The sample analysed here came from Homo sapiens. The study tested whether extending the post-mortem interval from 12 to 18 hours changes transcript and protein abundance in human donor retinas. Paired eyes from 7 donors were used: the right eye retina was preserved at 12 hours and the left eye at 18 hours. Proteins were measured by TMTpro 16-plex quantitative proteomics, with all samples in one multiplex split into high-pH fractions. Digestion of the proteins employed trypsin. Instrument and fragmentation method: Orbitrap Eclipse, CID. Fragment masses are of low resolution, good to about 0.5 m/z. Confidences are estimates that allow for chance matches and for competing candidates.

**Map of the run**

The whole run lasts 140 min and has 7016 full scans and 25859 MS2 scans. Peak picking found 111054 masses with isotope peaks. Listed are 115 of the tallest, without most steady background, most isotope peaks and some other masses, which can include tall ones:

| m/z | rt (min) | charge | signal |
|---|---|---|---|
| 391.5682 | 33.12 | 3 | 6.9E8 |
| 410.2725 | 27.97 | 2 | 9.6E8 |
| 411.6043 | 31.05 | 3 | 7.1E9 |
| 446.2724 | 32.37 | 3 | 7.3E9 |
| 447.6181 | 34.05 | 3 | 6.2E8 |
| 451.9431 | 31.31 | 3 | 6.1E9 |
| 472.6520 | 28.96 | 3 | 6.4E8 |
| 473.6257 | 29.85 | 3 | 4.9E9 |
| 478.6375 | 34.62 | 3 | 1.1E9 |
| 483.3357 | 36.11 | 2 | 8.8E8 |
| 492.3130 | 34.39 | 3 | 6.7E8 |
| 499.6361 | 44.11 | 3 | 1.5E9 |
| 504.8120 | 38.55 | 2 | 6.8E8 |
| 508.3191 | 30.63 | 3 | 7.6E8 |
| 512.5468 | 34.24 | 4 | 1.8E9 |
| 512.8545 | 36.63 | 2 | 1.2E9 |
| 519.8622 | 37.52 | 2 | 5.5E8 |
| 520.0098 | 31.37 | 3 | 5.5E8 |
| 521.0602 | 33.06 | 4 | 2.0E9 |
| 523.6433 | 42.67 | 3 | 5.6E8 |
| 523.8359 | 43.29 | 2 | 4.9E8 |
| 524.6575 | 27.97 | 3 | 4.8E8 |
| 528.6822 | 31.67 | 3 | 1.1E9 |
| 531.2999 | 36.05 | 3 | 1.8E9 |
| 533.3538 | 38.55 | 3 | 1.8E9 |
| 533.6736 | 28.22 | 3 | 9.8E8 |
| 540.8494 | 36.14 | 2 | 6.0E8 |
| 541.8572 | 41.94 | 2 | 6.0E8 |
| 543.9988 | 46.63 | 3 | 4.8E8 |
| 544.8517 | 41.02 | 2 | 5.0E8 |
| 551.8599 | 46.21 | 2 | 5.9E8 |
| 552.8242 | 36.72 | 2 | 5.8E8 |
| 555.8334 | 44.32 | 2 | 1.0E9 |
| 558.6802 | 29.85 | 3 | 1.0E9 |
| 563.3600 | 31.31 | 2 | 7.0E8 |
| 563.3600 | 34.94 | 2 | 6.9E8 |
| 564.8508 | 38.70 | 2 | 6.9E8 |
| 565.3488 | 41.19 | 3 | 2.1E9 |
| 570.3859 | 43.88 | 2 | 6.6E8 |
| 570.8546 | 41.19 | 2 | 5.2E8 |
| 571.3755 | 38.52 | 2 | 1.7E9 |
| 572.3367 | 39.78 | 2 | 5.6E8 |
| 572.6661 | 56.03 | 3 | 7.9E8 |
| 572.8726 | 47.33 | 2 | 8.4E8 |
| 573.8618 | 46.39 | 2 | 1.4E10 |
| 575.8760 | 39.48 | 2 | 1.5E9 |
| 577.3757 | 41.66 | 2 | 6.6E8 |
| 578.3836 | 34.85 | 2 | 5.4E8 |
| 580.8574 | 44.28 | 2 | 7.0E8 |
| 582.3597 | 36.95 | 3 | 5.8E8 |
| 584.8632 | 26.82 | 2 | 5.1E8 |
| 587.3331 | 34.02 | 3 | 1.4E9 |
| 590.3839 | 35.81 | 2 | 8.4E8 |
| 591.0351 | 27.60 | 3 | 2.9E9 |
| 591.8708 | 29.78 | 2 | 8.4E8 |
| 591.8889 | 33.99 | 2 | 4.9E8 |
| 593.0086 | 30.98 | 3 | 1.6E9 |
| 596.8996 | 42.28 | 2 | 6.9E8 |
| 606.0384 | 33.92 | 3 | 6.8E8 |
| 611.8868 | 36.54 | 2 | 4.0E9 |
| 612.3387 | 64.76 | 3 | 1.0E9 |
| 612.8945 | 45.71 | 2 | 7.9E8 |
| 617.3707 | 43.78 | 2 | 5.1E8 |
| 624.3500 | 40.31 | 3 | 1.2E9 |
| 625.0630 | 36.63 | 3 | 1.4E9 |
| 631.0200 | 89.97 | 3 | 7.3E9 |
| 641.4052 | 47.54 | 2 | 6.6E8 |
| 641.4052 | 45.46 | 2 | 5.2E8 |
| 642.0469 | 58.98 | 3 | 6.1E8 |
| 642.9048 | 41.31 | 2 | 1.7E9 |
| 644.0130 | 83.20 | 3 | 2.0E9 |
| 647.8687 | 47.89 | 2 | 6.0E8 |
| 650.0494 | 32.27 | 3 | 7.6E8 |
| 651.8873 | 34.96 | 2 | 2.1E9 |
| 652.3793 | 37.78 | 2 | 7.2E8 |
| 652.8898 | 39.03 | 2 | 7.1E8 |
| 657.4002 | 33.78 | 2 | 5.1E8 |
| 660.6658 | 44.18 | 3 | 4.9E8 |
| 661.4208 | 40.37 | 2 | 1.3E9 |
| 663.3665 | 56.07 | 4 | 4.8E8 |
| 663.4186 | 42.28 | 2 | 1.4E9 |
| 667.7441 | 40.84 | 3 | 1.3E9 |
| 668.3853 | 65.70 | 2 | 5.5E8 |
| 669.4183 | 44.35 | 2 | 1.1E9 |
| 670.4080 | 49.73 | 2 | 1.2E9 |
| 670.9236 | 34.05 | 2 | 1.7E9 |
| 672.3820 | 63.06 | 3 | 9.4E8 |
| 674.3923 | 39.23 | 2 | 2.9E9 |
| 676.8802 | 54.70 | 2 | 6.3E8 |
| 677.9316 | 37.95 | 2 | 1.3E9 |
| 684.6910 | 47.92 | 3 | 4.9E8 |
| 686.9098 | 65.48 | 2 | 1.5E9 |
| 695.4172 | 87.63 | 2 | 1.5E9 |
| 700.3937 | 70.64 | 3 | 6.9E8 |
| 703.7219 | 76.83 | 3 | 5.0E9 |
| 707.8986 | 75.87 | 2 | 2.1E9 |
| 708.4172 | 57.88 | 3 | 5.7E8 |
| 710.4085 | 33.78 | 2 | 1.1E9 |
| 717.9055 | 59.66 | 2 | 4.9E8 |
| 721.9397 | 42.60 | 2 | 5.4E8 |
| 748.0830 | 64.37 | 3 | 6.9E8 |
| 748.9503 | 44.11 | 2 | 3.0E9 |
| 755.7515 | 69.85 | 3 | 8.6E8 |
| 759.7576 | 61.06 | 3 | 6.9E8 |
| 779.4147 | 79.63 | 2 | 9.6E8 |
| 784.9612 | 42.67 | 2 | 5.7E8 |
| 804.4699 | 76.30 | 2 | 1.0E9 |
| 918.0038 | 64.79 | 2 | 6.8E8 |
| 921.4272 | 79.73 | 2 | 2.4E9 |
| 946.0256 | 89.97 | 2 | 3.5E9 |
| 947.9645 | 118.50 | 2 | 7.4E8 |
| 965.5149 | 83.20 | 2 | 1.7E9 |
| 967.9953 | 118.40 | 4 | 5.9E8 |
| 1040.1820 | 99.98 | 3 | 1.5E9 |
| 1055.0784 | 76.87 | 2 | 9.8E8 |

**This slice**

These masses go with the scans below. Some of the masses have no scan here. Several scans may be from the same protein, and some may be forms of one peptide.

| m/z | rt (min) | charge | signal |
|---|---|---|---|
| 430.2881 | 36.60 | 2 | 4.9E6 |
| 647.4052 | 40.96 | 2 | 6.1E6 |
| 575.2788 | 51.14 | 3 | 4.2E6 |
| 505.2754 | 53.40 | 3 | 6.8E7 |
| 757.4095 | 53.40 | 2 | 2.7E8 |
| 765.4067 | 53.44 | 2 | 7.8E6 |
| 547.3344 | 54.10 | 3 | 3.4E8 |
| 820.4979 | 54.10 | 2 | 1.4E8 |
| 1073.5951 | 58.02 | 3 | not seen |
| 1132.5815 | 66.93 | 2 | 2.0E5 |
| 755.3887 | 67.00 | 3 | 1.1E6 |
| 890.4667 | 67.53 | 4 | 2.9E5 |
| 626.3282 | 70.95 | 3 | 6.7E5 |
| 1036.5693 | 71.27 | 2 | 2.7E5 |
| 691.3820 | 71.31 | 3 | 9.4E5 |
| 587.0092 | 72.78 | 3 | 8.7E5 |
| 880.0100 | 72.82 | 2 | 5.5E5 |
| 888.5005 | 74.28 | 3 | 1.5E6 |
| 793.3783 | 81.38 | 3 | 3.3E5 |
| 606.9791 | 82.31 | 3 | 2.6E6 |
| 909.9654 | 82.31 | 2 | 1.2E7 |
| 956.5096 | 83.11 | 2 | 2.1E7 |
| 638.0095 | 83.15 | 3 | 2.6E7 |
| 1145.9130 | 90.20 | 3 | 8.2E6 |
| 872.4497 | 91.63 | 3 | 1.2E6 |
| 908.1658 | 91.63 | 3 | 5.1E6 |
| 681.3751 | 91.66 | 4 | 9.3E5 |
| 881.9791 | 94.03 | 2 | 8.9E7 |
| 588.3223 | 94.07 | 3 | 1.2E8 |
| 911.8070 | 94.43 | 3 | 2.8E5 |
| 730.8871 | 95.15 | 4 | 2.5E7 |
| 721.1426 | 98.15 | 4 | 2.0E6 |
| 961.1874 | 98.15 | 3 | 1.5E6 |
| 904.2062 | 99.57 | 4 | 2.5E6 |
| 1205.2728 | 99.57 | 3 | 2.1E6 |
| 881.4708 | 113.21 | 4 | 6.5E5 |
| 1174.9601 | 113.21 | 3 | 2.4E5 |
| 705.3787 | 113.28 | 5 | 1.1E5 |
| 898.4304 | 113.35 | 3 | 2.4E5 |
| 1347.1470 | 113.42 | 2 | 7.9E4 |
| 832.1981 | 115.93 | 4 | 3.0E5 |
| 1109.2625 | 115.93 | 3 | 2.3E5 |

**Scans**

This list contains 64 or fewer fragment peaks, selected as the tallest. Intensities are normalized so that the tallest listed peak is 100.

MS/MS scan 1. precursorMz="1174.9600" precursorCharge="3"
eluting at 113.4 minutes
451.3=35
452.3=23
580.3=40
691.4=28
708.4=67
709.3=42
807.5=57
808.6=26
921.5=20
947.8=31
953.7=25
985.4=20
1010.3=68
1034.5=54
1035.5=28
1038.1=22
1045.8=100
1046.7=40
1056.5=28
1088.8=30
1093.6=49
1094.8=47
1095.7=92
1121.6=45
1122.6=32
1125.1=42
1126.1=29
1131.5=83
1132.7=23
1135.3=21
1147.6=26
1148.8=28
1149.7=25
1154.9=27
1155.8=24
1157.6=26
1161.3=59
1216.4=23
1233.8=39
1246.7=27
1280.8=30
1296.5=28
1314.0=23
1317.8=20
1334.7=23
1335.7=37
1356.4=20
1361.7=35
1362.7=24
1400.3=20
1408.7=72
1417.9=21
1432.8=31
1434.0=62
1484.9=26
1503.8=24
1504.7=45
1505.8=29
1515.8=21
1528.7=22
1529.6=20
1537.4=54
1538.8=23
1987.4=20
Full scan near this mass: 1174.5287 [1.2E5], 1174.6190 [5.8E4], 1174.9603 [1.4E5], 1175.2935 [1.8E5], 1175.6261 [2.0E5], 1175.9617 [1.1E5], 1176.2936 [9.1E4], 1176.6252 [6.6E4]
Best candidate: [TMTpro]-ELQEMVQAQAASGEELAVAVAER[Deamidated]VQEK[TMTpro] [0.95]
Explained peaks: y1 (451.3) | y2 (580.3) | y3-NH3 (691.4) | y3 (708.4) | y4 (807.5) | y4 M+1 (808.6) | b15^2+ (953.7) | b16^2+ or y16^2+ (1010.3) | b6 (1034.5) | b6 M+1 (1035.5) | b17^2+ (1045.8) | y6 (1093.6) | b19-H2O^2+ (1121.6) | y7-NH3 (1147.6) | b8 (1233.8) | y8-NH3 (1246.7) | y9-NH3 (1317.8) | y9 (1334.7) | b9 (1361.7) | b9 M+1 (1362.7) | b24^2+ (1408.7) | b10 (1432.8) | y10 (1434.0) | b11 (1503.8) | y11 (1504.7) | y11 M+1 (1505.8)

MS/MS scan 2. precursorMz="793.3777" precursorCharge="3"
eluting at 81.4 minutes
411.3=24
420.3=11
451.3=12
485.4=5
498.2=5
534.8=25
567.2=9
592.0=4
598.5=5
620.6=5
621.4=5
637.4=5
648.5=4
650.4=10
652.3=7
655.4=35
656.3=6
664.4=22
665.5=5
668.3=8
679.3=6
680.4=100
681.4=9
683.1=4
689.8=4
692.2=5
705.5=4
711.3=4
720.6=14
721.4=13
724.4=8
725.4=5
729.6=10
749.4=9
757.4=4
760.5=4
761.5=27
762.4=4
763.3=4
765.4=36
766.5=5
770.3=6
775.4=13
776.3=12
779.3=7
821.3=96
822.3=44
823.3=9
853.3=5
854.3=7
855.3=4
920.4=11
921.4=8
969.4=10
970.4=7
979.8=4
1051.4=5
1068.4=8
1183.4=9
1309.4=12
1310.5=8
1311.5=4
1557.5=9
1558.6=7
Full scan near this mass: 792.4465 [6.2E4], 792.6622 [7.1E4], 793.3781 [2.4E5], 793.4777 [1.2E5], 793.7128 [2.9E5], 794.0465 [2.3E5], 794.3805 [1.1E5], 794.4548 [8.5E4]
Best candidate: [TMTpro]-N[Deamidated]TFWDVDGSMVPPEWHR [0.98]
Explained peaks: y6^2+ (411.3) | b1 (420.3) | y3 (498.2) | b6^2+ (534.8) | y10^2+ (598.5) | b9-H2O^2+ or y11^2+ (655.4) | b9^2+ (664.4) | b3 (668.3) | y12^2+ (705.5) | b10-H2O^2+ (720.6) | y5 (724.4) | y5 M+1 (725.4) | b10^2+ (729.6) | b11-H2O^2+ (770.3) | b11^2+ (779.3) | y6 (821.3) | y6 M+1 (822.3) | b4 (854.3) | b4 M+1 (855.3) | y7 (920.4) | y7 M+1 (921.4) | b5 (969.4) | b5 M+1 (970.4) | b6 (1068.4) | b7 (1183.4) | b11 (1557.5) | b11 M+1 (1558.6)

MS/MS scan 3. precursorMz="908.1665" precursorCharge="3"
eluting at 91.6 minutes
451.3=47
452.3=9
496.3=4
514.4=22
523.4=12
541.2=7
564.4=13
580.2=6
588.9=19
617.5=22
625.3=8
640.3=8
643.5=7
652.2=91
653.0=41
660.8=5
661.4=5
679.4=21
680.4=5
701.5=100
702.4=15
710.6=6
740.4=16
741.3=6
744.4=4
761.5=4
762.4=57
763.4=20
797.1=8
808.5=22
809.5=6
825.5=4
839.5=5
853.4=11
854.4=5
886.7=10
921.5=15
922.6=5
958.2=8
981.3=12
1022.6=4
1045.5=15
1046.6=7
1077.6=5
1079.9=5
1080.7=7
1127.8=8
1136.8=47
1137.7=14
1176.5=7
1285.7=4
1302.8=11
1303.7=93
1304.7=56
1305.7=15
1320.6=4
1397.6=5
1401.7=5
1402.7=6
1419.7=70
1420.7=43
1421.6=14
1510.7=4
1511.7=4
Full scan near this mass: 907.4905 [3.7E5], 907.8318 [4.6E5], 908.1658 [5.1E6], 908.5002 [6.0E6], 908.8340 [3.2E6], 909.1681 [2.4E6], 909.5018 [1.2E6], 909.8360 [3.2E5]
Best candidate: [TMTpro]-EQSLPSVMGSVPEGVLEDIK[TMTpro] [0.99]
Explained peaks: y1 (451.3) | y1 M+1 (452.3) | b7^2+ (523.4) | y2 (564.4) | b8^2+ (588.9) | b9^2+ (617.5) | y9^2+ or b10-H2O^2+ (652.2) | b10^2+ (660.8) | y3-H2O (661.4) | y3 (679.4) | y3 M+1 (680.4) | b11-H2O^2+ (701.5) | b11^2+ (710.6) | b4-H2O (744.4) | b4 (762.4) | b4 M+1 (763.4) | y4 (808.5) | y4 M+1 (809.5) | y13^2+ (839.5) | y5 (921.5) | y5 M+1 (922.6) | b16^2+ (958.2) | y16^2+ (981.3) | b17^2+ (1022.6) | b7 (1045.5) | b7 M+1 (1046.6) | y7 (1077.6) | b19^2+ (1136.8) | b8 (1176.5) | y9-H2O (1285.7) | y9 (1303.7) | y9 M+1 (1304.7) | b10 (1320.6) | b11-H2O (1401.7) | b11 (1419.7) | b11 M+1 (1420.7)

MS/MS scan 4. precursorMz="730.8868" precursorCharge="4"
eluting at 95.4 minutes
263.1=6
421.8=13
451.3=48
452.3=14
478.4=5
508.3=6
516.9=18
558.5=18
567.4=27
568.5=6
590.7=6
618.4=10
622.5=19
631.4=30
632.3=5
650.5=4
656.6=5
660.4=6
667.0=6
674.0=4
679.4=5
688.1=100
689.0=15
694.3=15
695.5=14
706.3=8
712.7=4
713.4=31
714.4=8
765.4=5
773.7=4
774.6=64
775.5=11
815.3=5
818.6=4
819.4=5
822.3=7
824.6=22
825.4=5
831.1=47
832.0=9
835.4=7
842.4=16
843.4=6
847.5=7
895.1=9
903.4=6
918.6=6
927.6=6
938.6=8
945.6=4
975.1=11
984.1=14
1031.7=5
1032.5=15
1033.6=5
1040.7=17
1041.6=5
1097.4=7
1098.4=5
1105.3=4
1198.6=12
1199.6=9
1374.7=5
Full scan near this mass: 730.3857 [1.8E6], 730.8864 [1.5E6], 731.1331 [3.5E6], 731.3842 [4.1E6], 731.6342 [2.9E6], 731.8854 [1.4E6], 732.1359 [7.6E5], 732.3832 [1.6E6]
Best candidate: [TMTpro]-LLENEETQINGFC[Carbamidomethyl]IIEN[Deamidated]FK[TMTpro] [0.40]; alternatively [TMTpro]-LLENEETQIN[Deamidated]GFC[Carbamidomethyl]IIENFK[TMTpro] [0.35]
Explained peaks under the best match: y4^2+ (421.8) | y1 (451.3) | y1 M+1 (452.3) | y5^2+ (478.4) | b6^2+ (516.9) | b7^2+ (567.4) | b8^2+ (631.4) | b3 (660.4) | b9^2+ (688.1) | y3 (713.4) | y3 M+1 (714.4) | y4 (842.4) | y4 M+1 (843.4) | b5 (903.4) | b6 (1032.5) | b6 M+1 (1033.6) | b9 (1374.7)

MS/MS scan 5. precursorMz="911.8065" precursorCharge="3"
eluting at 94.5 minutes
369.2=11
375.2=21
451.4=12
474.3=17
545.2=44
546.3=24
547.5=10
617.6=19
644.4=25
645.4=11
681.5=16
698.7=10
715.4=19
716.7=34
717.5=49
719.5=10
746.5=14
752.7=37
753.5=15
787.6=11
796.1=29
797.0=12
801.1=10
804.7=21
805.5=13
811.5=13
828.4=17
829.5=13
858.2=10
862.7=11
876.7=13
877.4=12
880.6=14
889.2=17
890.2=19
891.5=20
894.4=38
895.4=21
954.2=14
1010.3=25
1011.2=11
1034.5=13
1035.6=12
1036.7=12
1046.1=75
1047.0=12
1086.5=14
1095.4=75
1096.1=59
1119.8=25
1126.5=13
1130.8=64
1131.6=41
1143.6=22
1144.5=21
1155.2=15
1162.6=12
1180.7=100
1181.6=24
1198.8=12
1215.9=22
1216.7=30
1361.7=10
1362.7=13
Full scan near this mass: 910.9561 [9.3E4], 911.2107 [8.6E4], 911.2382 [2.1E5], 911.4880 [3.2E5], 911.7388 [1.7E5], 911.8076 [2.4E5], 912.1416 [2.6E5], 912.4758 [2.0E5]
Against scan 1, this peptide measures about 789.46 Da lighter. The peaks in common include scan 1's b6 and b9. Shifted by that mass: scan 1's y9 to 545.2 (y5 here), y10 to 644.4 (y6 here), y11 to 715.4 (y7 here).
Best candidate: [TMTpro]-ELQEMVQAQAASGEELAVAVAER [0.99]
Explained peaks: y3 (375.2) | y4 (474.3) | y5 (545.2) | y6 (644.4) | y6 M+1 (645.4) | y7 (715.4) | b11^2+ (752.7) | b12^2+ (796.1) | y8-NH3 (811.5) | y8 (828.4) | b14^2+ (889.2) | b16^2+ (1010.3) | b6 (1034.5) | b17-H2O^2+ (1036.7) | y10 (1086.5) | b18^2+ (1095.4) | b19^2+ (1130.8) | y11 (1143.6) | b7 (1162.6) | b21^2+ (1215.9) | b9 (1361.7)

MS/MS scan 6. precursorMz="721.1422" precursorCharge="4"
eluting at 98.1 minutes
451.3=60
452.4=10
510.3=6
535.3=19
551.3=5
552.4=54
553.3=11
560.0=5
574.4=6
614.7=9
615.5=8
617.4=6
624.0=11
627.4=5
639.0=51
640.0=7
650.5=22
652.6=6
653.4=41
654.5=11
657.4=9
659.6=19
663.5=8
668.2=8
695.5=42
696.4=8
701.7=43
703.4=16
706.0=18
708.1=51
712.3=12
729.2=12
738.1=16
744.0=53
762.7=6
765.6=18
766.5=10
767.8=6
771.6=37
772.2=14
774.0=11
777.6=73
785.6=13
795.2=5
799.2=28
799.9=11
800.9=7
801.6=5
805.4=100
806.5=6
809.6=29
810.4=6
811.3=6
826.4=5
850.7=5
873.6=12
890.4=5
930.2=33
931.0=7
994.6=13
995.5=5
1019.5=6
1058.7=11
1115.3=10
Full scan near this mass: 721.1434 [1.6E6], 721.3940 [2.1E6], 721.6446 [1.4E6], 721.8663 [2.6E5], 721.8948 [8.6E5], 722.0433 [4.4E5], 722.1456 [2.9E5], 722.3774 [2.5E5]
Best candidate: [TMTpro]-MVPEEEQELR[Deamidated]AQLEQLTTK[TMTpro] [0.85]
Explained peaks: y1 (451.3) | y1 M+1 (452.4) | b2 (535.3) | y2 (552.4) | y2 M+1 (553.3) | b8^2+ (639.0) | y3 (653.4) | y3 M+1 (654.5) | b9^2+ (695.5) | y15^3+ (708.1) | b10^2+ (774.0) | b11^2+ (809.6) | b12^2+ (873.6) | b5 (890.4) | b13^2+ (930.2) | b14^2+ (994.6) | b6 (1019.5) | b15^2+ (1058.7) | b16^2+ (1115.3)

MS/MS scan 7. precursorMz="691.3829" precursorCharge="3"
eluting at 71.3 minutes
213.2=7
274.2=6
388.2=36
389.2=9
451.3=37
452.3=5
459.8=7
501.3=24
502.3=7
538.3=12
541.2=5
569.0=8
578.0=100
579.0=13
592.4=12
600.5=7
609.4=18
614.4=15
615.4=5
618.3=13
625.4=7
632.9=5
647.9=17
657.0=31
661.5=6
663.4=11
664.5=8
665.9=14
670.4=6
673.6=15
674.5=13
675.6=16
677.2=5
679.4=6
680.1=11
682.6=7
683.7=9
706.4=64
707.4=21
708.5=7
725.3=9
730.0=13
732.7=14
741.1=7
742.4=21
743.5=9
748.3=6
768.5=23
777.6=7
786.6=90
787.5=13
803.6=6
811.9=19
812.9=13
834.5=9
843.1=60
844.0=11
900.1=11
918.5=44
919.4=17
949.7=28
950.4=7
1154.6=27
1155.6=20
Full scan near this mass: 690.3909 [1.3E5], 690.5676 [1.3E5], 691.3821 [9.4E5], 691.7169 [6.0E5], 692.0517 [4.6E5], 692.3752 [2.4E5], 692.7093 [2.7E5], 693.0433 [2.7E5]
Best candidate: [TMTpro]-SSLNPDPDSLQLINVR [0.99]
Explained peaks: y2 (274.2) | y3 (388.2) | y3 M+1 (389.2) | a2 (451.3) | y4 (501.3) | y4 M+1 (502.3) | y10-H2O^2+ (569.0) | y10^2+ (578.0) | b3 (592.4) | b9^2+ (609.4) | y5 (614.4) | y5 M+1 (615.4) | b10-H2O^2+ (657.0) | b10^2+ (665.9) | y12^2+ (683.7) | b4 (706.4) | b4 M+1 (707.4) | b11^2+ (730.0) | y13^2+ (741.1) | y6 (742.4) | y6 M+1 (743.5) | b12-H2O^2+ (777.6) | b12^2+ (786.6) | b13^2+ (843.1) | b14^2+ (900.1) | b6 (918.5) | b6 M+1 (919.4) | b15^2+ (949.7) | y10 (1154.6) | y10 M+1 (1155.6)

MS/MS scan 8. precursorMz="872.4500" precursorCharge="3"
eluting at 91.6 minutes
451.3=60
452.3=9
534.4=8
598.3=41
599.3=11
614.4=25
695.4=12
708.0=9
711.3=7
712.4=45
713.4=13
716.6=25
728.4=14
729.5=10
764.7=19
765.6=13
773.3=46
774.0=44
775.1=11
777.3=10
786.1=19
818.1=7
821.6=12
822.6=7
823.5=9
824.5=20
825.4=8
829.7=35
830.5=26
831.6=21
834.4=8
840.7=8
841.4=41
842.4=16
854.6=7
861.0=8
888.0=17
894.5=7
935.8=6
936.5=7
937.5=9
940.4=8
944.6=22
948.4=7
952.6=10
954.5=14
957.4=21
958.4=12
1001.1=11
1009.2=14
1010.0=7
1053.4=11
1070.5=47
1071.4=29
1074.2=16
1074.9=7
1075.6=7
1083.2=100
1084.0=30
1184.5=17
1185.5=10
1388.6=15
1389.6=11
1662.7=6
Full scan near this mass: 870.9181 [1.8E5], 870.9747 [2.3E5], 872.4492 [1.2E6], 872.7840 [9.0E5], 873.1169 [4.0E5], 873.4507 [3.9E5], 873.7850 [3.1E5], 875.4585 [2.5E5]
Best candidate: LLENEETQINGFC[Carbamidomethyl]IIENFK[TMTpro] [0.99]
Explained peaks: y1 (451.3) | y1 M+1 (452.3) | y6^2+ (534.4) | y2 (598.3) | y7^2+ (614.4) | b6-NH3 (711.3) | y3 (712.4) | y3 M+1 (713.4) | y9^2+ (716.6) | b6 (728.4) | y10^2+ (773.3) | y4-H2O (823.5) | y4-NH3 (824.5) | y4-NH3 M+1 (825.4) | y11^2+ (829.7) | y4 (841.4) | y4 M+1 (842.4) | b15^2+ (888.0) | y5-H2O (936.5) | y5-NH3 (937.5) | b8-NH3 (940.4) | y13^2+ (944.6) | b16^2+ (952.6) | y5 (954.5) | b8 (957.4) | b8 M+1 (958.4) | y14^2+ (1009.2) | b9 (1070.5) | b9 M+1 (1071.4) | b18^2+ (1083.2) | b10 (1184.5) | b10 M+1 (1185.5) | b12 (1388.6) | b12 M+1 (1389.6)

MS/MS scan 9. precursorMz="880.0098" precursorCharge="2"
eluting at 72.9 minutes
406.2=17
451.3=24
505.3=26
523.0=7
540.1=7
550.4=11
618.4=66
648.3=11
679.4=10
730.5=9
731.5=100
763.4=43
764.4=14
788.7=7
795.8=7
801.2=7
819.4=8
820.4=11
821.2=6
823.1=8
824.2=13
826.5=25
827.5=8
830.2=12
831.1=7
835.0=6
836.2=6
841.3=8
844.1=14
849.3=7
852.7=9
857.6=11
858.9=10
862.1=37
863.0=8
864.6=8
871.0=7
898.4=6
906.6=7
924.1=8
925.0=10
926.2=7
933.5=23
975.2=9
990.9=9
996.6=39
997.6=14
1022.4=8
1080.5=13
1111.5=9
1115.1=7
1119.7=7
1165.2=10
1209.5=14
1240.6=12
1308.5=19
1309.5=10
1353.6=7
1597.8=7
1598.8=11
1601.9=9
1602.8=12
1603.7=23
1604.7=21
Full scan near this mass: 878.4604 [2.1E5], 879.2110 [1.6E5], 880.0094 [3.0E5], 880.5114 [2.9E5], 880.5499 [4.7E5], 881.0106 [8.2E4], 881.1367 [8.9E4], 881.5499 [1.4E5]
Best candidate: [TMTpro]-TIEDGIFEVK[TMTpro] [0.99]
Explained peaks: b1 (406.2) | y1 (451.3) | y2 (550.4) | b3 (648.3) | y3 (679.4) | b4 (763.4) | b4 M+1 (764.4) | b5 (820.4) | y4 (826.5) | y4 M+1 (827.5) | prec-H2O^2+ (871.0) | b6 (933.5) | y6 (996.6) | y6 M+1 (997.6) | b7 (1080.5) | y7 (1111.5) | b8 (1209.5) | y8 (1240.6) | b9 (1308.5) | b9 M+1 (1309.5) | y9 (1353.6)

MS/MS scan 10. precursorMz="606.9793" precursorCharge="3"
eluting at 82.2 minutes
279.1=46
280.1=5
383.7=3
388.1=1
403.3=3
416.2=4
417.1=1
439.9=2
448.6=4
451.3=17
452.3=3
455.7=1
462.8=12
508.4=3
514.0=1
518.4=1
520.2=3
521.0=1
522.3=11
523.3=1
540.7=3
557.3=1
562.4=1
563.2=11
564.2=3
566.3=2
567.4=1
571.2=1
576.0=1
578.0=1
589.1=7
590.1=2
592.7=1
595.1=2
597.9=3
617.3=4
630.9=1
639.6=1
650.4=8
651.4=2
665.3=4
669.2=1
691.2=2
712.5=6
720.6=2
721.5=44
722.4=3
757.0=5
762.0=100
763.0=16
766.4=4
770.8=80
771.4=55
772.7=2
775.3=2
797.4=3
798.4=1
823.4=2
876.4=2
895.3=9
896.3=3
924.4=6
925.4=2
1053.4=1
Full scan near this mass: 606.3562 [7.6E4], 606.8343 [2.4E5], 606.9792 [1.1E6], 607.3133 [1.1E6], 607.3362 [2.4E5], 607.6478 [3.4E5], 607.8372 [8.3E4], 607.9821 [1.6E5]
Best candidate: [TMTpro]-FNVTGTPEQYVPY [0.90]
Explained peaks: y2 (279.1) | b6^2+ (462.8) | b2 (566.3) | b3 (665.3) | b10-H2O^2+ (712.5) | b10^2+ (721.5) | b11-H2O^2+ (762.0) | b4 (766.4) | b11^2+ (770.8) | y7 (895.3) | y7 M+1 (896.3) | b6 (924.4) | b6 M+1 (925.4)

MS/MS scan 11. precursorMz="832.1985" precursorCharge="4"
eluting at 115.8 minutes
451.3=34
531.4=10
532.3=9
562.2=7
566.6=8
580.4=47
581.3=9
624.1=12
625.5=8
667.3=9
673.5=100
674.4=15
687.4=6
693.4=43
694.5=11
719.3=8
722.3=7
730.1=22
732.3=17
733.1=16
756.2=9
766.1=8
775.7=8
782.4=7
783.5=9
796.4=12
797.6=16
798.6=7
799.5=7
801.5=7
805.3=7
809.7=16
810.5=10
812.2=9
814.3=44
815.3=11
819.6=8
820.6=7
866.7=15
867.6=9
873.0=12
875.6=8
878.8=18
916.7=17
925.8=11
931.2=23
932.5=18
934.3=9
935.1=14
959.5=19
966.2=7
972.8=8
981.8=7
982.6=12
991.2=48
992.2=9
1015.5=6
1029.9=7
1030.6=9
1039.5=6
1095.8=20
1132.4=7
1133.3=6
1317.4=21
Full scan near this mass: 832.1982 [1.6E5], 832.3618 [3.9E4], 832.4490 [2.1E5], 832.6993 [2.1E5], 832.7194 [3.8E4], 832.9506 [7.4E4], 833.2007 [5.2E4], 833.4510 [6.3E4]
Best candidate: [TMTpro]-LENTGIEANVLC[Carbamidomethyl]LESEISENILEK[TMTpro] [0.99]
Explained peaks: y1 (451.3) | y2-H2O (562.2) | y2 (580.4) | y2 M+1 (581.3) | y8^2+ (625.5) | b10^2+ (673.5) | y3 (693.4) | y3 M+1 (694.5) | b5 (819.6) | b13^2+ (866.7) | b14^2+ (931.2) | b6 (932.5) | y14^2+ (991.2) | b17^2+ (1095.8) | b8 (1132.4) | b21^2+ (1317.4)

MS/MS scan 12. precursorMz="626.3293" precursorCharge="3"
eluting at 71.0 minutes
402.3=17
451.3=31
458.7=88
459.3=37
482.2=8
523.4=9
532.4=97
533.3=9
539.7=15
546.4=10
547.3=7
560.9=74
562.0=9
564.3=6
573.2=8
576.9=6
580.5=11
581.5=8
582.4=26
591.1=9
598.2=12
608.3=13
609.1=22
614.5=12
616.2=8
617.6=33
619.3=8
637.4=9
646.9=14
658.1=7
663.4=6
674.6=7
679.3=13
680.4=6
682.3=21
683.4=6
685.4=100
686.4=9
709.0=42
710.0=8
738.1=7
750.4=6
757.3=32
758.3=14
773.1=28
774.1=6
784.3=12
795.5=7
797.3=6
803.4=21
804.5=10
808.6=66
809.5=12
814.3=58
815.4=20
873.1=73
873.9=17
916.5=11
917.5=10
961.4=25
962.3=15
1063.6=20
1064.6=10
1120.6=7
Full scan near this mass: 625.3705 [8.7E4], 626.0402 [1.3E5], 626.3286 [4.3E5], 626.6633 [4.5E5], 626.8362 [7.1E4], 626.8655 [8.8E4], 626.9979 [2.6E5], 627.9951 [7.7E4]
Best candidate: [TMTpro]-AVAEQLFGPQAQAEN [0.90]
Explained peaks: b7-H2O^2+ (523.4) | b7^2+ (532.4) | b3 (546.4) | b8^2+ (560.9) | b11^2+ (709.0) | y7 (757.3) | y7 M+1 (758.3) | b12^2+ (773.1) | y8-NH3 (797.3) | b5 (803.4) | b5 M+1 (804.5) | b13^2+ (808.6) | y8 (814.3) | y8 M+1 (815.4) | b14^2+ (873.1) | b6 (916.5) | y9 (961.4) | y9 M+1 (962.3) | b7 (1063.6) | b7 M+1 (1064.6) | b8 (1120.6)

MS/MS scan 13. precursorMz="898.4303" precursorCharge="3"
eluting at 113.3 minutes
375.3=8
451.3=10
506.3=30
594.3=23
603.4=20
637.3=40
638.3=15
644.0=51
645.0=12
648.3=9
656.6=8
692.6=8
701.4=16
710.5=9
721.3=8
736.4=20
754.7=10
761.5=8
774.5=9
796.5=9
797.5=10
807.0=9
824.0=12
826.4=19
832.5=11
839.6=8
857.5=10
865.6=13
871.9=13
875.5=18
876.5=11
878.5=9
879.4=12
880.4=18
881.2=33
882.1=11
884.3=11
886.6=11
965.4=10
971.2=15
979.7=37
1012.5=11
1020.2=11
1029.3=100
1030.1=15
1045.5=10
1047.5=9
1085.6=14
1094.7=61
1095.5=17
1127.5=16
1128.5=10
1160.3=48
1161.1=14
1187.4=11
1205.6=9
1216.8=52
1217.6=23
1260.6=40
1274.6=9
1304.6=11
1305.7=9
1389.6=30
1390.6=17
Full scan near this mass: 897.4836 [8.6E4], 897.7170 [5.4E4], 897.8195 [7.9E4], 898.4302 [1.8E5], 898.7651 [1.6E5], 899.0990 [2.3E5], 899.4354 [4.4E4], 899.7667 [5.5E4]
Best candidate: [TMTpro]-EVDLNGDGTVDFDEFVMMLSR [0.99]
Explained peaks: y3 (375.3) | y4 (506.3) | y5 (637.3) | y5 M+1 (638.3) | b10-H2O^2+ (644.0) | b3 (648.3) | b11-H2O^2+ (701.4) | b11^2+ (710.5) | y6 (736.4) | b4 (761.5) | y14^2+ (824.0) | b13-H2O^2+ (832.5) | b5-H2O (857.5) | b5 (875.5) | b5 M+1 (876.5) | y15^2+ (881.2) | b15^2+ (979.7) | y8 (1012.5) | b16-H2O^2+ (1020.2) | b16^2+ (1029.3) | b7 (1047.5) | b17-H2O^2+ (1085.6) | b17^2+ (1094.7) | y9 (1127.5) | y9 M+1 (1128.5) | b18^2+ (1160.3) | b9 (1205.6) | b19^2+ (1216.8) | b20^2+ (1260.6) | y10 (1274.6) | b10 (1304.6) | b10 M+1 (1305.7) | y11 (1389.6) | y11 M+1 (1390.6)

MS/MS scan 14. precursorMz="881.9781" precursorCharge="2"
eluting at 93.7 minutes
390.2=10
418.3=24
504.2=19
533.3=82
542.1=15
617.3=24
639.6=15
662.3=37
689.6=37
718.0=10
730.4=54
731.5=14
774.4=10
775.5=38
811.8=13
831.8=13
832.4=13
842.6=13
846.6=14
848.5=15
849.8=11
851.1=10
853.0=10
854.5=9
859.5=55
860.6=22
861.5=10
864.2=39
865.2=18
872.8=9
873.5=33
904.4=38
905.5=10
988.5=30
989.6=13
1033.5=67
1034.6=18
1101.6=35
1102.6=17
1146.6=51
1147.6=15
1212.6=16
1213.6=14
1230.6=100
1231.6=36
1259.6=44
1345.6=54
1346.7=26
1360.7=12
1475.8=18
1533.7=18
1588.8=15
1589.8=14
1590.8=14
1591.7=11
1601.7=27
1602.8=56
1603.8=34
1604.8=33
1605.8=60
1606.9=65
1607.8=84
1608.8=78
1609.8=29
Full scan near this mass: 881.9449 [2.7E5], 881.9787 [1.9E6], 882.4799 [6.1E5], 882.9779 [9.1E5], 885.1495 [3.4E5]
Best candidate: [TMTpro]-LDELEELLTNNR [0.99]
Explained peaks: a1 (390.2) | b1 (418.3) | y4 (504.2) | b2 (533.3) | y5 (617.3) | b3 (662.3) | y6 (730.4) | y6 M+1 (731.5) | b4 (775.5) | y7 (859.5) | y7 M+1 (860.6) | prec-H2O^2+ (872.8) | b5 (904.4) | b5 M+1 (905.5) | y8 (988.5) | y8 M+1 (989.6) | b6 (1033.5) | b6 M+1 (1034.6) | y9 (1101.6) | y9 M+1 (1102.6) | b7 (1146.6) | b7 M+1 (1147.6) | y10-H2O (1212.6) | y10 (1230.6) | y10 M+1 (1231.6) | b8 (1259.6) | y11 (1345.6) | y11 M+1 (1346.7) | b9 (1360.7) | b11 (1588.8) | b11 M+1 (1589.8)

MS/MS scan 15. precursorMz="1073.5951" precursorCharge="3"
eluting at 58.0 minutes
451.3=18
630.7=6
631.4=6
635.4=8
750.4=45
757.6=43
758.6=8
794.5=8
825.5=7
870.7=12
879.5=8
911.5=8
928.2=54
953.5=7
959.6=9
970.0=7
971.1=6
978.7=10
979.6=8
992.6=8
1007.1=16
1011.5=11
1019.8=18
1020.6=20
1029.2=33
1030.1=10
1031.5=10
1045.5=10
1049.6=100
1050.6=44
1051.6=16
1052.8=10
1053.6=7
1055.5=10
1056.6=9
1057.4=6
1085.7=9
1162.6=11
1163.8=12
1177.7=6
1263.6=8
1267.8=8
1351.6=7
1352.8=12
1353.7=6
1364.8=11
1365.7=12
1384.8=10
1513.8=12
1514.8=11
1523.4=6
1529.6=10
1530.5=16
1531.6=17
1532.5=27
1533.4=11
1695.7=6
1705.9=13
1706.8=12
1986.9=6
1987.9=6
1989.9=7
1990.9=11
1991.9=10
Best candidate: [TMTpro]-SFASQQQK[TMTpro]PEDTTIPSTELAK[TMTpro] [0.99]
Explained peaks: y1 (451.3) | y3 (635.4) | y15-H2O^3+ or y15-NH3^3+ (750.4) | b8^2+ (757.6) | b5 (825.5) | b10^2+ or y18^3+ (870.7) | b11^2+ (928.2) | b6 (953.5) | b12^2+ (978.7) | b13^2+ (1029.2) | y7-H2O (1031.5) | y7 (1049.6) | y7 M+1 (1050.6) | b14^2+ (1085.7) | y8 (1162.6) | b16^2+ (1177.7) | y10 (1364.8) | b20^2+ (1384.8) | b8 (1513.8) | b8 M+1 (1514.8) | y13 (1705.9) | y13 M+1 (1706.8)

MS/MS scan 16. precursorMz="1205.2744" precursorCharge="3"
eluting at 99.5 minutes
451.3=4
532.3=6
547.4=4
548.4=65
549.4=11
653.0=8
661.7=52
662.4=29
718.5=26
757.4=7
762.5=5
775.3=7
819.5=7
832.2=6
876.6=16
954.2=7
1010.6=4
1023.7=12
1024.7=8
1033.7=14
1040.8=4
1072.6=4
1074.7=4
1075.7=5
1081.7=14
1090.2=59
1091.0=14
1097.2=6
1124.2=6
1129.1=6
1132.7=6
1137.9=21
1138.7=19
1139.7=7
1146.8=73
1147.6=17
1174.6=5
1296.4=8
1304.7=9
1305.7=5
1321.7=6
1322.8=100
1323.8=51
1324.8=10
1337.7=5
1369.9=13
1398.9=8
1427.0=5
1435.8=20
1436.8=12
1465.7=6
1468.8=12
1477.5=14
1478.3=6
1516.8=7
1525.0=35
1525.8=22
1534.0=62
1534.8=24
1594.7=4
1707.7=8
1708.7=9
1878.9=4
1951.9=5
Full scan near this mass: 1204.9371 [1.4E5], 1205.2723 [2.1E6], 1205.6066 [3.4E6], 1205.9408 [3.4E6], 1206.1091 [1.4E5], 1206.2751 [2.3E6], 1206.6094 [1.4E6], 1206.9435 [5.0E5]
Best candidate: VFVHGDDLSGFYQEIDENILPSDFGGTLPK[TMTpro] [0.99]
Explained peaks: y1 (451.3) | y2 (548.4) | y2 M+1 (549.4) | y3 or y10^2+ (661.7) | y11^2+ (718.5) | y4 (762.5) | y5 (819.5) | y13^2+ (832.2) | y6 (876.6) | y15^2+ (954.2) | y16^2+ (1010.6) | y7 (1023.7) | y7 M+1 (1024.7) | b18^2+ (1033.7) | b19^2+ (1090.2) | b20-H2O^2+ (1137.9) | y8 (1138.7) | y8 M+1 (1139.7) | b20^2+ (1146.8) | b11 (1174.6) | y10-H2O (1304.7) | y10 (1322.8) | y10 M+1 (1323.8) | b12 (1337.7) | b24^2+ (1369.9) | b26^2+ (1427.0) | y11 (1435.8) | y11 M+1 (1436.8) | b13 (1465.7) | b27^2+ (1477.5) | b28-H2O^2+ (1525.0) | b28^2+ (1534.0) | b14 (1594.7) | b15 (1707.7) | b15 M+1 (1708.7) | b17 (1951.9)

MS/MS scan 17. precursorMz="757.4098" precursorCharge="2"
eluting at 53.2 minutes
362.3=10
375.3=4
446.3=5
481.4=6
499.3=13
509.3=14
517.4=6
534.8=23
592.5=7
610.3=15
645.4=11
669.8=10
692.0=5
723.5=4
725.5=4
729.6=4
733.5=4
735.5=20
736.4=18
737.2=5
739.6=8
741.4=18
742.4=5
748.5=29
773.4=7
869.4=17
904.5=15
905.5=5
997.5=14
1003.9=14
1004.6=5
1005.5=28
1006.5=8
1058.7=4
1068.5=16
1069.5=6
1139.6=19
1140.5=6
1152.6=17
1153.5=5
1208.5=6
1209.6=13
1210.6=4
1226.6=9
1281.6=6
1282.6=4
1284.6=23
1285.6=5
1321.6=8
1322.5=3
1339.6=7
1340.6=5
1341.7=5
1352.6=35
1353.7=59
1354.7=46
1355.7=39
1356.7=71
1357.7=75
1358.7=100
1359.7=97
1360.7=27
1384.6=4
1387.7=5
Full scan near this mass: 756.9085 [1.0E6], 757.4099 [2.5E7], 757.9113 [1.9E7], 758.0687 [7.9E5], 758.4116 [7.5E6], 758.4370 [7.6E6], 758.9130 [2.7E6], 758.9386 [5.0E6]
Best candidate: [TMTpro]-GFTMQQAASLR [0.99]
Explained peaks: b1 (362.3) | y3 (375.3) | y4 (446.3) | a2 (481.4) | y5-H2O (499.3) | b2 (509.3) | y5 (517.4) | b3-H2O (592.5) | b3 (610.3) | y6 (645.4) | b4-H2O (723.5) | b4 (741.4) | b4 M+1 (742.4) | prec-H2O^2+ (748.5) | y7 (773.4) | b5 (869.4) | y8 (904.5) | y8 M+1 (905.5) | b6 (997.5) | y9 (1005.5) | y9 M+1 (1006.5) | b7 (1068.5) | b7 M+1 (1069.5) | b8 (1139.6) | b8 M+1 (1140.5) | y10 (1152.6) | y10 M+1 (1153.5) | b9-H2O (1208.5) | b9-NH3 (1209.6) | b9-NH3 M+1 (1210.6) | b9 (1226.6) | b10-H2O (1321.6) | b10-H2O M+1 (1322.5) | b10 (1339.6) | b10 M+1 (1340.6)

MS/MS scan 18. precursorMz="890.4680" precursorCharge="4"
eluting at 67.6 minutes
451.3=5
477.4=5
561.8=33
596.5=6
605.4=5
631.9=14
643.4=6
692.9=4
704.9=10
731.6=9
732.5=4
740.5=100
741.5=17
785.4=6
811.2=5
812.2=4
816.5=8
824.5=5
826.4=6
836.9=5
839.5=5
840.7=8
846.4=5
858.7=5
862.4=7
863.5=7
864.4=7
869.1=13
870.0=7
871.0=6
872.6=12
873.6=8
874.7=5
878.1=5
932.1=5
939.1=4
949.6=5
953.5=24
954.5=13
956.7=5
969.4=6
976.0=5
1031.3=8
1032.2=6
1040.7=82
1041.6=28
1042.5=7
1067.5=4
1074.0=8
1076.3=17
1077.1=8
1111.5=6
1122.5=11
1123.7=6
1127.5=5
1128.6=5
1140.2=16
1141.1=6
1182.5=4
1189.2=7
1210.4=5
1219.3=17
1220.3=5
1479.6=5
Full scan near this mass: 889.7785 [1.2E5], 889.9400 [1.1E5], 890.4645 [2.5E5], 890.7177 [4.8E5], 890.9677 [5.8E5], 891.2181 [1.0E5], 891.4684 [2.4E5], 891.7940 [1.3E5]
Best candidate: [TMTpro]-QGSTSGSNVSAQAPAQSSSINLAASPAAAQLLNR [0.90]
Explained peaks: b9^2+ (561.8) | y5 (643.4) | b12^2+ (704.9) | b13^2+ (740.5) | y7 (785.4) | b17^2+ (932.1) | y9 (953.5) | y9 M+1 (954.5) | y19^2+ (956.7) | y21^2+ or y10 (1040.7) | y22^2+ (1076.3) | y11 (1111.5) | b9 (1122.5) | y23^2+ (1140.2) | y12 (1182.5) | b22^2+ (1189.2) | y25^2+ (1219.3) | b13 (1479.6)

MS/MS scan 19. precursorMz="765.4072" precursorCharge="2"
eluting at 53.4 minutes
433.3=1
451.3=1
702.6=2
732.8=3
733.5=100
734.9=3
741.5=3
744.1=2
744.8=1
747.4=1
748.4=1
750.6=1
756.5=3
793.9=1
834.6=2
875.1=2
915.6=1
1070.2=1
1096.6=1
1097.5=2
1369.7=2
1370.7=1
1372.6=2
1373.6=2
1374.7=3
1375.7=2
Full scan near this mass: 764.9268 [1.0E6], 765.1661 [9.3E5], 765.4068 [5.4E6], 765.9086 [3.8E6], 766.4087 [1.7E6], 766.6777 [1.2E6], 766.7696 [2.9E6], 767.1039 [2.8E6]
Best candidate: [TMTpro]-GFTM[Oxidation]QQAASLR [0.60]
Explained peaks: none made

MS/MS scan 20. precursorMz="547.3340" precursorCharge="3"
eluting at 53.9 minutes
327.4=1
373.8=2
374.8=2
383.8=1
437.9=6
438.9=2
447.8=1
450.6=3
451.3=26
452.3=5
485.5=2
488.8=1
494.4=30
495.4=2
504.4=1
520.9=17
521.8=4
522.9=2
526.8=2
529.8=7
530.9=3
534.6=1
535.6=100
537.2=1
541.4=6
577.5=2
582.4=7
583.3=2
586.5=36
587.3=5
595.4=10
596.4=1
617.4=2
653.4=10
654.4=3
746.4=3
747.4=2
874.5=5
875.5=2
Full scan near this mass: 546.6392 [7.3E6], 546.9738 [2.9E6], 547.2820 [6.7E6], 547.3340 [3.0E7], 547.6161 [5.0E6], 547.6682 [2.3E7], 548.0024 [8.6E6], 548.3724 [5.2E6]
Against scan 6, this peptide measures about 1241.56 Da lighter. Shared peaks include that scan's y1 and y3. Moved by the same mass, divided by the ion's charge: that scan's b14^2+ to 373.8 (b4^2+ here), b15^2+ to 437.9 (b5^2+ here), b16^2+ to 494.4 (b6^2+ here).
Best candidate: [TMTpro]-AQLEQLTTK[TMTpro] [0.99]
Explained peaks: b4^2+ (373.8) | b5^2+ (437.9) | y1 (451.3) | y1 M+1 (452.3) | b6-H2O^2+ (485.5) | b6^2+ (494.4) | b7-H2O^2+ (535.6) | b8-H2O^2+ (586.5) | b8^2+ (595.4) | b3 (617.4) | y3 (653.4) | y3 M+1 (654.4) | b4 (746.4) | b4 M+1 (747.4) | b5 (874.5) | b5 M+1 (875.5)

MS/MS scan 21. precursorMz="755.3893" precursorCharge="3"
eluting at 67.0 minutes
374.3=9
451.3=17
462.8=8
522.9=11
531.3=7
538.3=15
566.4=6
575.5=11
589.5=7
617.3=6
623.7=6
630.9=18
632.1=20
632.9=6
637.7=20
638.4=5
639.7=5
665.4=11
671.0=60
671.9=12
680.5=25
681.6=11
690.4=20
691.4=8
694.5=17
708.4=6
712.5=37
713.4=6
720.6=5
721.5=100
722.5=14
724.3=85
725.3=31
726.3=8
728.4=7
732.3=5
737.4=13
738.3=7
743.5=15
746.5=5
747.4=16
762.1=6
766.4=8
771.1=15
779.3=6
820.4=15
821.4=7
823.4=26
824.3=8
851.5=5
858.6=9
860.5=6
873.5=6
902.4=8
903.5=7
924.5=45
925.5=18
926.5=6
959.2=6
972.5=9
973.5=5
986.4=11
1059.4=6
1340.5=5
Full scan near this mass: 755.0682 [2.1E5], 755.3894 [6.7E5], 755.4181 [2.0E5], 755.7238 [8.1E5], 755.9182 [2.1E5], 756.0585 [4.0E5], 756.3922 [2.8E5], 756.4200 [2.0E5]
Compared with scan 10, the neutral mass is about 445.23 Da heavier. Shared peaks include that scan's b2, b3, b4, b6 and b11^2+. Moved by the same mass: scan 10's y2 to 724.3 (y6 here), y7 to 1340.5 (y11 here).
Best candidate: [TMTpro]-FNVTGTPEQYVPYSTTR [0.90]
Explained peaks: a2 (538.3) | b2 (566.4) | b9-H2O^2+ (630.9) | b3 (665.4) | y11^2+ (671.0) | b10-H2O^2+ or y12-H2O^2+ (712.5) | b10^2+ or y12^2+ (721.5) | y6 (724.3) | y6 M+1 (725.3) | b11-H2O^2+ (762.1) | b4 (766.4) | b11^2+ (771.1) | y7 or b5 (823.4) | b6 (924.5) | b6 M+1 (925.5) | y8 (986.4) | y11 (1340.5)

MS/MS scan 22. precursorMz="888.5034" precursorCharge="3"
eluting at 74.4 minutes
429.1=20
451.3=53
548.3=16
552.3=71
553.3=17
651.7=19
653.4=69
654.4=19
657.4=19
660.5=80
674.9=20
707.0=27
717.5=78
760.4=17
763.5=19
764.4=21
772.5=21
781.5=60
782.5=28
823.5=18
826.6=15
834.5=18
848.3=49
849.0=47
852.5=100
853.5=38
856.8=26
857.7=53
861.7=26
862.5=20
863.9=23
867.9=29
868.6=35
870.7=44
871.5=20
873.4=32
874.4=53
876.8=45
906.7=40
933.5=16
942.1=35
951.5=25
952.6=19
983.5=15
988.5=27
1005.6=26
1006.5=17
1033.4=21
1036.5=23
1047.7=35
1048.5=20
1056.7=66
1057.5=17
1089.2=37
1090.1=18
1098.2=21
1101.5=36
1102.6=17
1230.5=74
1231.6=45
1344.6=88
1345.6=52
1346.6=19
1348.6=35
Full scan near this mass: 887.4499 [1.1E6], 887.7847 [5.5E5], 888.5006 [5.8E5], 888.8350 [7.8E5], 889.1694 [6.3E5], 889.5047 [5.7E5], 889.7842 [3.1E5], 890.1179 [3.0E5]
Best candidate: [TMTpro]-GVEGLIDIENPNR[Deamidated]VAQTTK[TMTpro] [0.60]; alternatively [TMTpro]-GVEGLIDIENPN[Deamidated]RVAQTTK[TMTpro] [0.25]
These differ only in where the modification sits.
Explained peaks under the best match: y1 (451.3) | y2 (552.3) | y2 M+1 (553.3) | y3 (653.4) | y3 M+1 (654.4) | y9^2+ (660.5) | y10^2+ (717.5) | b5 (760.4) | y4-H2O (763.5) | y4-NH3 (764.4) | y4 (781.5) | y4 M+1 (782.5) | y5-H2O (834.5) | y5 (852.5) | y5 M+1 (853.5) | b13^2+ (856.8) | b6 (873.4) | b14^2+ (906.7) | b15^2+ (942.1) | y6 (951.5) | b7 (988.5) | b17-H2O^2+ (1047.7) | b17^2+ (1056.7) | b18-H2O^2+ (1098.2) | b8 (1101.5) | b8 M+1 (1102.6) | b9 (1230.5) | b9 M+1 (1231.6) | b10 (1344.6) | b10 M+1 (1345.6)

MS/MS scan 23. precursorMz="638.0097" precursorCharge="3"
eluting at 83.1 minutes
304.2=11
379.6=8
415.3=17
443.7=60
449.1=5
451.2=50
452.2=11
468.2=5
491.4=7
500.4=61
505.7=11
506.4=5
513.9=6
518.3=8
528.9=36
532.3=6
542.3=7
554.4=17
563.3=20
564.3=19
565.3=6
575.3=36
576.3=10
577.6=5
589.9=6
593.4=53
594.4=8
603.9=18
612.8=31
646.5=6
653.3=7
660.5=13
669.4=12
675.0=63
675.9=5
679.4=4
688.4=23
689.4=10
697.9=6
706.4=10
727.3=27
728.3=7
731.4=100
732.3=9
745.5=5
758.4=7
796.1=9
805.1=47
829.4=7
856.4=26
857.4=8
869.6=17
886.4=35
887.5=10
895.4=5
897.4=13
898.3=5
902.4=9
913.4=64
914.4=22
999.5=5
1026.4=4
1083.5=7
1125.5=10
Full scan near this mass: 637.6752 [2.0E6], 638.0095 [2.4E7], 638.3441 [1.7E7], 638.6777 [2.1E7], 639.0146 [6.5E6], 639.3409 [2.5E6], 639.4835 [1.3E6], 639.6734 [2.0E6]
Best candidate: [TMTpro]-LGGPEAGLGEYLFER [0.99]
Explained peaks: y2 (304.2) | b6^2+ (415.3) | b7^2+ (443.7) | y3 (451.2) | y3 M+1 (452.2) | b8-H2O^2+ (491.4) | b8^2+ (500.4) | y8^2+ (513.9) | b9^2+ (528.9) | b3 (532.3) | y9^2+ (542.3) | y4 (564.3) | y4 M+1 (565.3) | b10^2+ (593.4) | b11^2+ (675.0) | y5 (727.3) | y5 M+1 (728.3) | b12^2+ (731.4) | b5 (758.4) | b13-H2O^2+ (796.1) | b13^2+ (805.1) | b6 (829.4) | y6 (856.4) | y6 M+1 (857.4) | b14^2+ (869.6) | b7 (886.4) | b7 M+1 (887.5) | y7-H2O (895.4) | y7 (913.4) | y7 M+1 (914.4) | b8 (999.5) | y8 (1026.4) | y9 (1083.5)

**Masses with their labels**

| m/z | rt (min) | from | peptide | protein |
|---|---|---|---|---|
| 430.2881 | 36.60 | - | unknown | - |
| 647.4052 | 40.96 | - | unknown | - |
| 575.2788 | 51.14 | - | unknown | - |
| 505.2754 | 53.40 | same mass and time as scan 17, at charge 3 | [TMTpro]-GFTMQQAASLR | RLBP1 |
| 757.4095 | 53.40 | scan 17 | [TMTpro]-GFTMQQAASLR | RLBP1 |
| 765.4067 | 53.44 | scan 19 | [TMTpro]-GFTM[Oxidation]QQAASLR (uncertain) | RLBP1, if the peptide is right |
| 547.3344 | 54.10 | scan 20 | [TMTpro]-AQLEQLTTK[TMTpro] | RLBP1 |
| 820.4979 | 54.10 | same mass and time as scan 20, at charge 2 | [TMTpro]-AQLEQLTTK[TMTpro] | RLBP1 |
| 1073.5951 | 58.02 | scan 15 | [TMTpro]-SFASQQQK[TMTpro]PEDTTIPSTELAK[TMTpro] | PSMD8 |
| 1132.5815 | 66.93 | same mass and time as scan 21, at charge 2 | [TMTpro]-FNVTGTPEQYVPYSTTR | NDUFA12 |
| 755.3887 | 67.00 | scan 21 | [TMTpro]-FNVTGTPEQYVPYSTTR | NDUFA12 |
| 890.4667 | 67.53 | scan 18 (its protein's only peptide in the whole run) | [TMTpro]-QGSTSGSNVSAQAPAQSSSINLAASPAAAQLLNR | PHC2 (rests on one peptide) |
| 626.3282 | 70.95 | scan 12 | [TMTpro]-AVAEQLFGPQAQAEN | RLBP1 |
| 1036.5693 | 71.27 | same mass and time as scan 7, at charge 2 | [TMTpro]-SSLNPDPDSLQLINVR | IMPG2 |
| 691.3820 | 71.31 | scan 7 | [TMTpro]-SSLNPDPDSLQLINVR | IMPG2 |
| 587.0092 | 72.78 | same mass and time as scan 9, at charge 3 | [TMTpro]-TIEDGIFEVK[TMTpro] | HSPA8 (or a close relative) |
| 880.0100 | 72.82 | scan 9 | [TMTpro]-TIEDGIFEVK[TMTpro] | HSPA8 (or a close relative) |
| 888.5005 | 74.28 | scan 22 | [TMTpro]-GVEGLIDIENPNR[Deamidated]VAQTTK[TMTpro] (site uncertain) | PDAP1 |
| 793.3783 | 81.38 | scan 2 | [TMTpro]-N[Deamidated]TFWDVDGSMVPPEWHR | NDUFA12 |
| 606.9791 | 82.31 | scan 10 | [TMTpro]-FNVTGTPEQYVPY | NDUFA12 |
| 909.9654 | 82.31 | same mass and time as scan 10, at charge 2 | [TMTpro]-FNVTGTPEQYVPY | NDUFA12 |
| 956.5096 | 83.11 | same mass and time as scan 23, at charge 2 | [TMTpro]-LGGPEAGLGEYLFER | FTL |
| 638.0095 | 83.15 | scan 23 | [TMTpro]-LGGPEAGLGEYLFER | FTL |
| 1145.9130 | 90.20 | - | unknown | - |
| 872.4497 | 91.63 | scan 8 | LLENEETQINGFC[Carbamidomethyl]IIENFK[TMTpro] | RLBP1 |
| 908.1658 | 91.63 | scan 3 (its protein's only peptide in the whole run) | [TMTpro]-EQSLPSVMGSVPEGVLEDIK[TMTpro] | ACTR10 (rests on one peptide) |
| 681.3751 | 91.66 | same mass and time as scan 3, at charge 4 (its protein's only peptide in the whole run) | [TMTpro]-EQSLPSVMGSVPEGVLEDIK[TMTpro] | ACTR10 (rests on one peptide) |
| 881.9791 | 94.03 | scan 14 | [TMTpro]-LDELEELLTNNR | NDUFS2 |
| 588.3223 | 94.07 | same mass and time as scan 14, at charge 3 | [TMTpro]-LDELEELLTNNR | NDUFS2 |
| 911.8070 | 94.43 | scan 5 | [TMTpro]-ELQEMVQAQAASGEELAVAVAER | RLBP1 |
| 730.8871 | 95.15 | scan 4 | [TMTpro]-LLENEETQINGFC[Carbamidomethyl]IIEN[Deamidated]FK[TMTpro] (only a guess) | RLBP1, if the peptide is right |
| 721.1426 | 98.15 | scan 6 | [TMTpro]-MVPEEEQELR[Deamidated]AQLEQLTTK[TMTpro] | RLBP1 |
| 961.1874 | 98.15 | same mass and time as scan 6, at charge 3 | [TMTpro]-MVPEEEQELR[Deamidated]AQLEQLTTK[TMTpro] | RLBP1 |
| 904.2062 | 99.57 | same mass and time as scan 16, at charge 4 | VFVHGDDLSGFYQEIDENILPSDFGGTLPK[TMTpro] | RLBP1 |
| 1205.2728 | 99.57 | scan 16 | VFVHGDDLSGFYQEIDENILPSDFGGTLPK[TMTpro] | RLBP1 |
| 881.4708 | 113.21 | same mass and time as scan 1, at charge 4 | [TMTpro]-ELQEMVQAQAASGEELAVAVAER[Deamidated]VQEK[TMTpro] | RLBP1 |
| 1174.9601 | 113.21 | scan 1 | [TMTpro]-ELQEMVQAQAASGEELAVAVAER[Deamidated]VQEK[TMTpro] | RLBP1 |
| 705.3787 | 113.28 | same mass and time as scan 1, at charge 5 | [TMTpro]-ELQEMVQAQAASGEELAVAVAER[Deamidated]VQEK[TMTpro] | RLBP1 |
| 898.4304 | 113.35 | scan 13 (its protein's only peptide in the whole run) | [TMTpro]-EVDLNGDGTVDFDEFVMMLSR | CABP4 (rests on one peptide) |
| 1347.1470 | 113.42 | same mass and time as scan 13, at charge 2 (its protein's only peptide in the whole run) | [TMTpro]-EVDLNGDGTVDFDEFVMMLSR | CABP4 (rests on one peptide) |
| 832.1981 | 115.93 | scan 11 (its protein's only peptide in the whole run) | [TMTpro]-LENTGIEANVLC[Carbamidomethyl]LESEISENILEK[TMTpro] | SCAF11 (rests on one peptide) |
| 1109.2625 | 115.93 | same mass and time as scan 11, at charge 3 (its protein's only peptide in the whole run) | [TMTpro]-LENTGIEANVLC[Carbamidomethyl]LESEISENILEK[TMTpro] | SCAF11 (rests on one peptide) |

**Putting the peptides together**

- Scans 1, 5, 6, 8, 12, 16, 17 and 20: 8 peptides of Retinaldehyde-binding protein 1 (RLBP1, P12271). These scans cover residues 10-28, 65-91, 187-216, 266-295 and 300-314 of its 317 residues. Scans 4 and 19 may belong here too.
- Scans 2, 10 and 21: 3 peptides of NADH dehydrogenase [ubiquinone] 1 alpha subcomplex subunit 12 (NDUFA12, Q9UI09). These scans cover residues 72-88 and 115-131 of its 145 residues.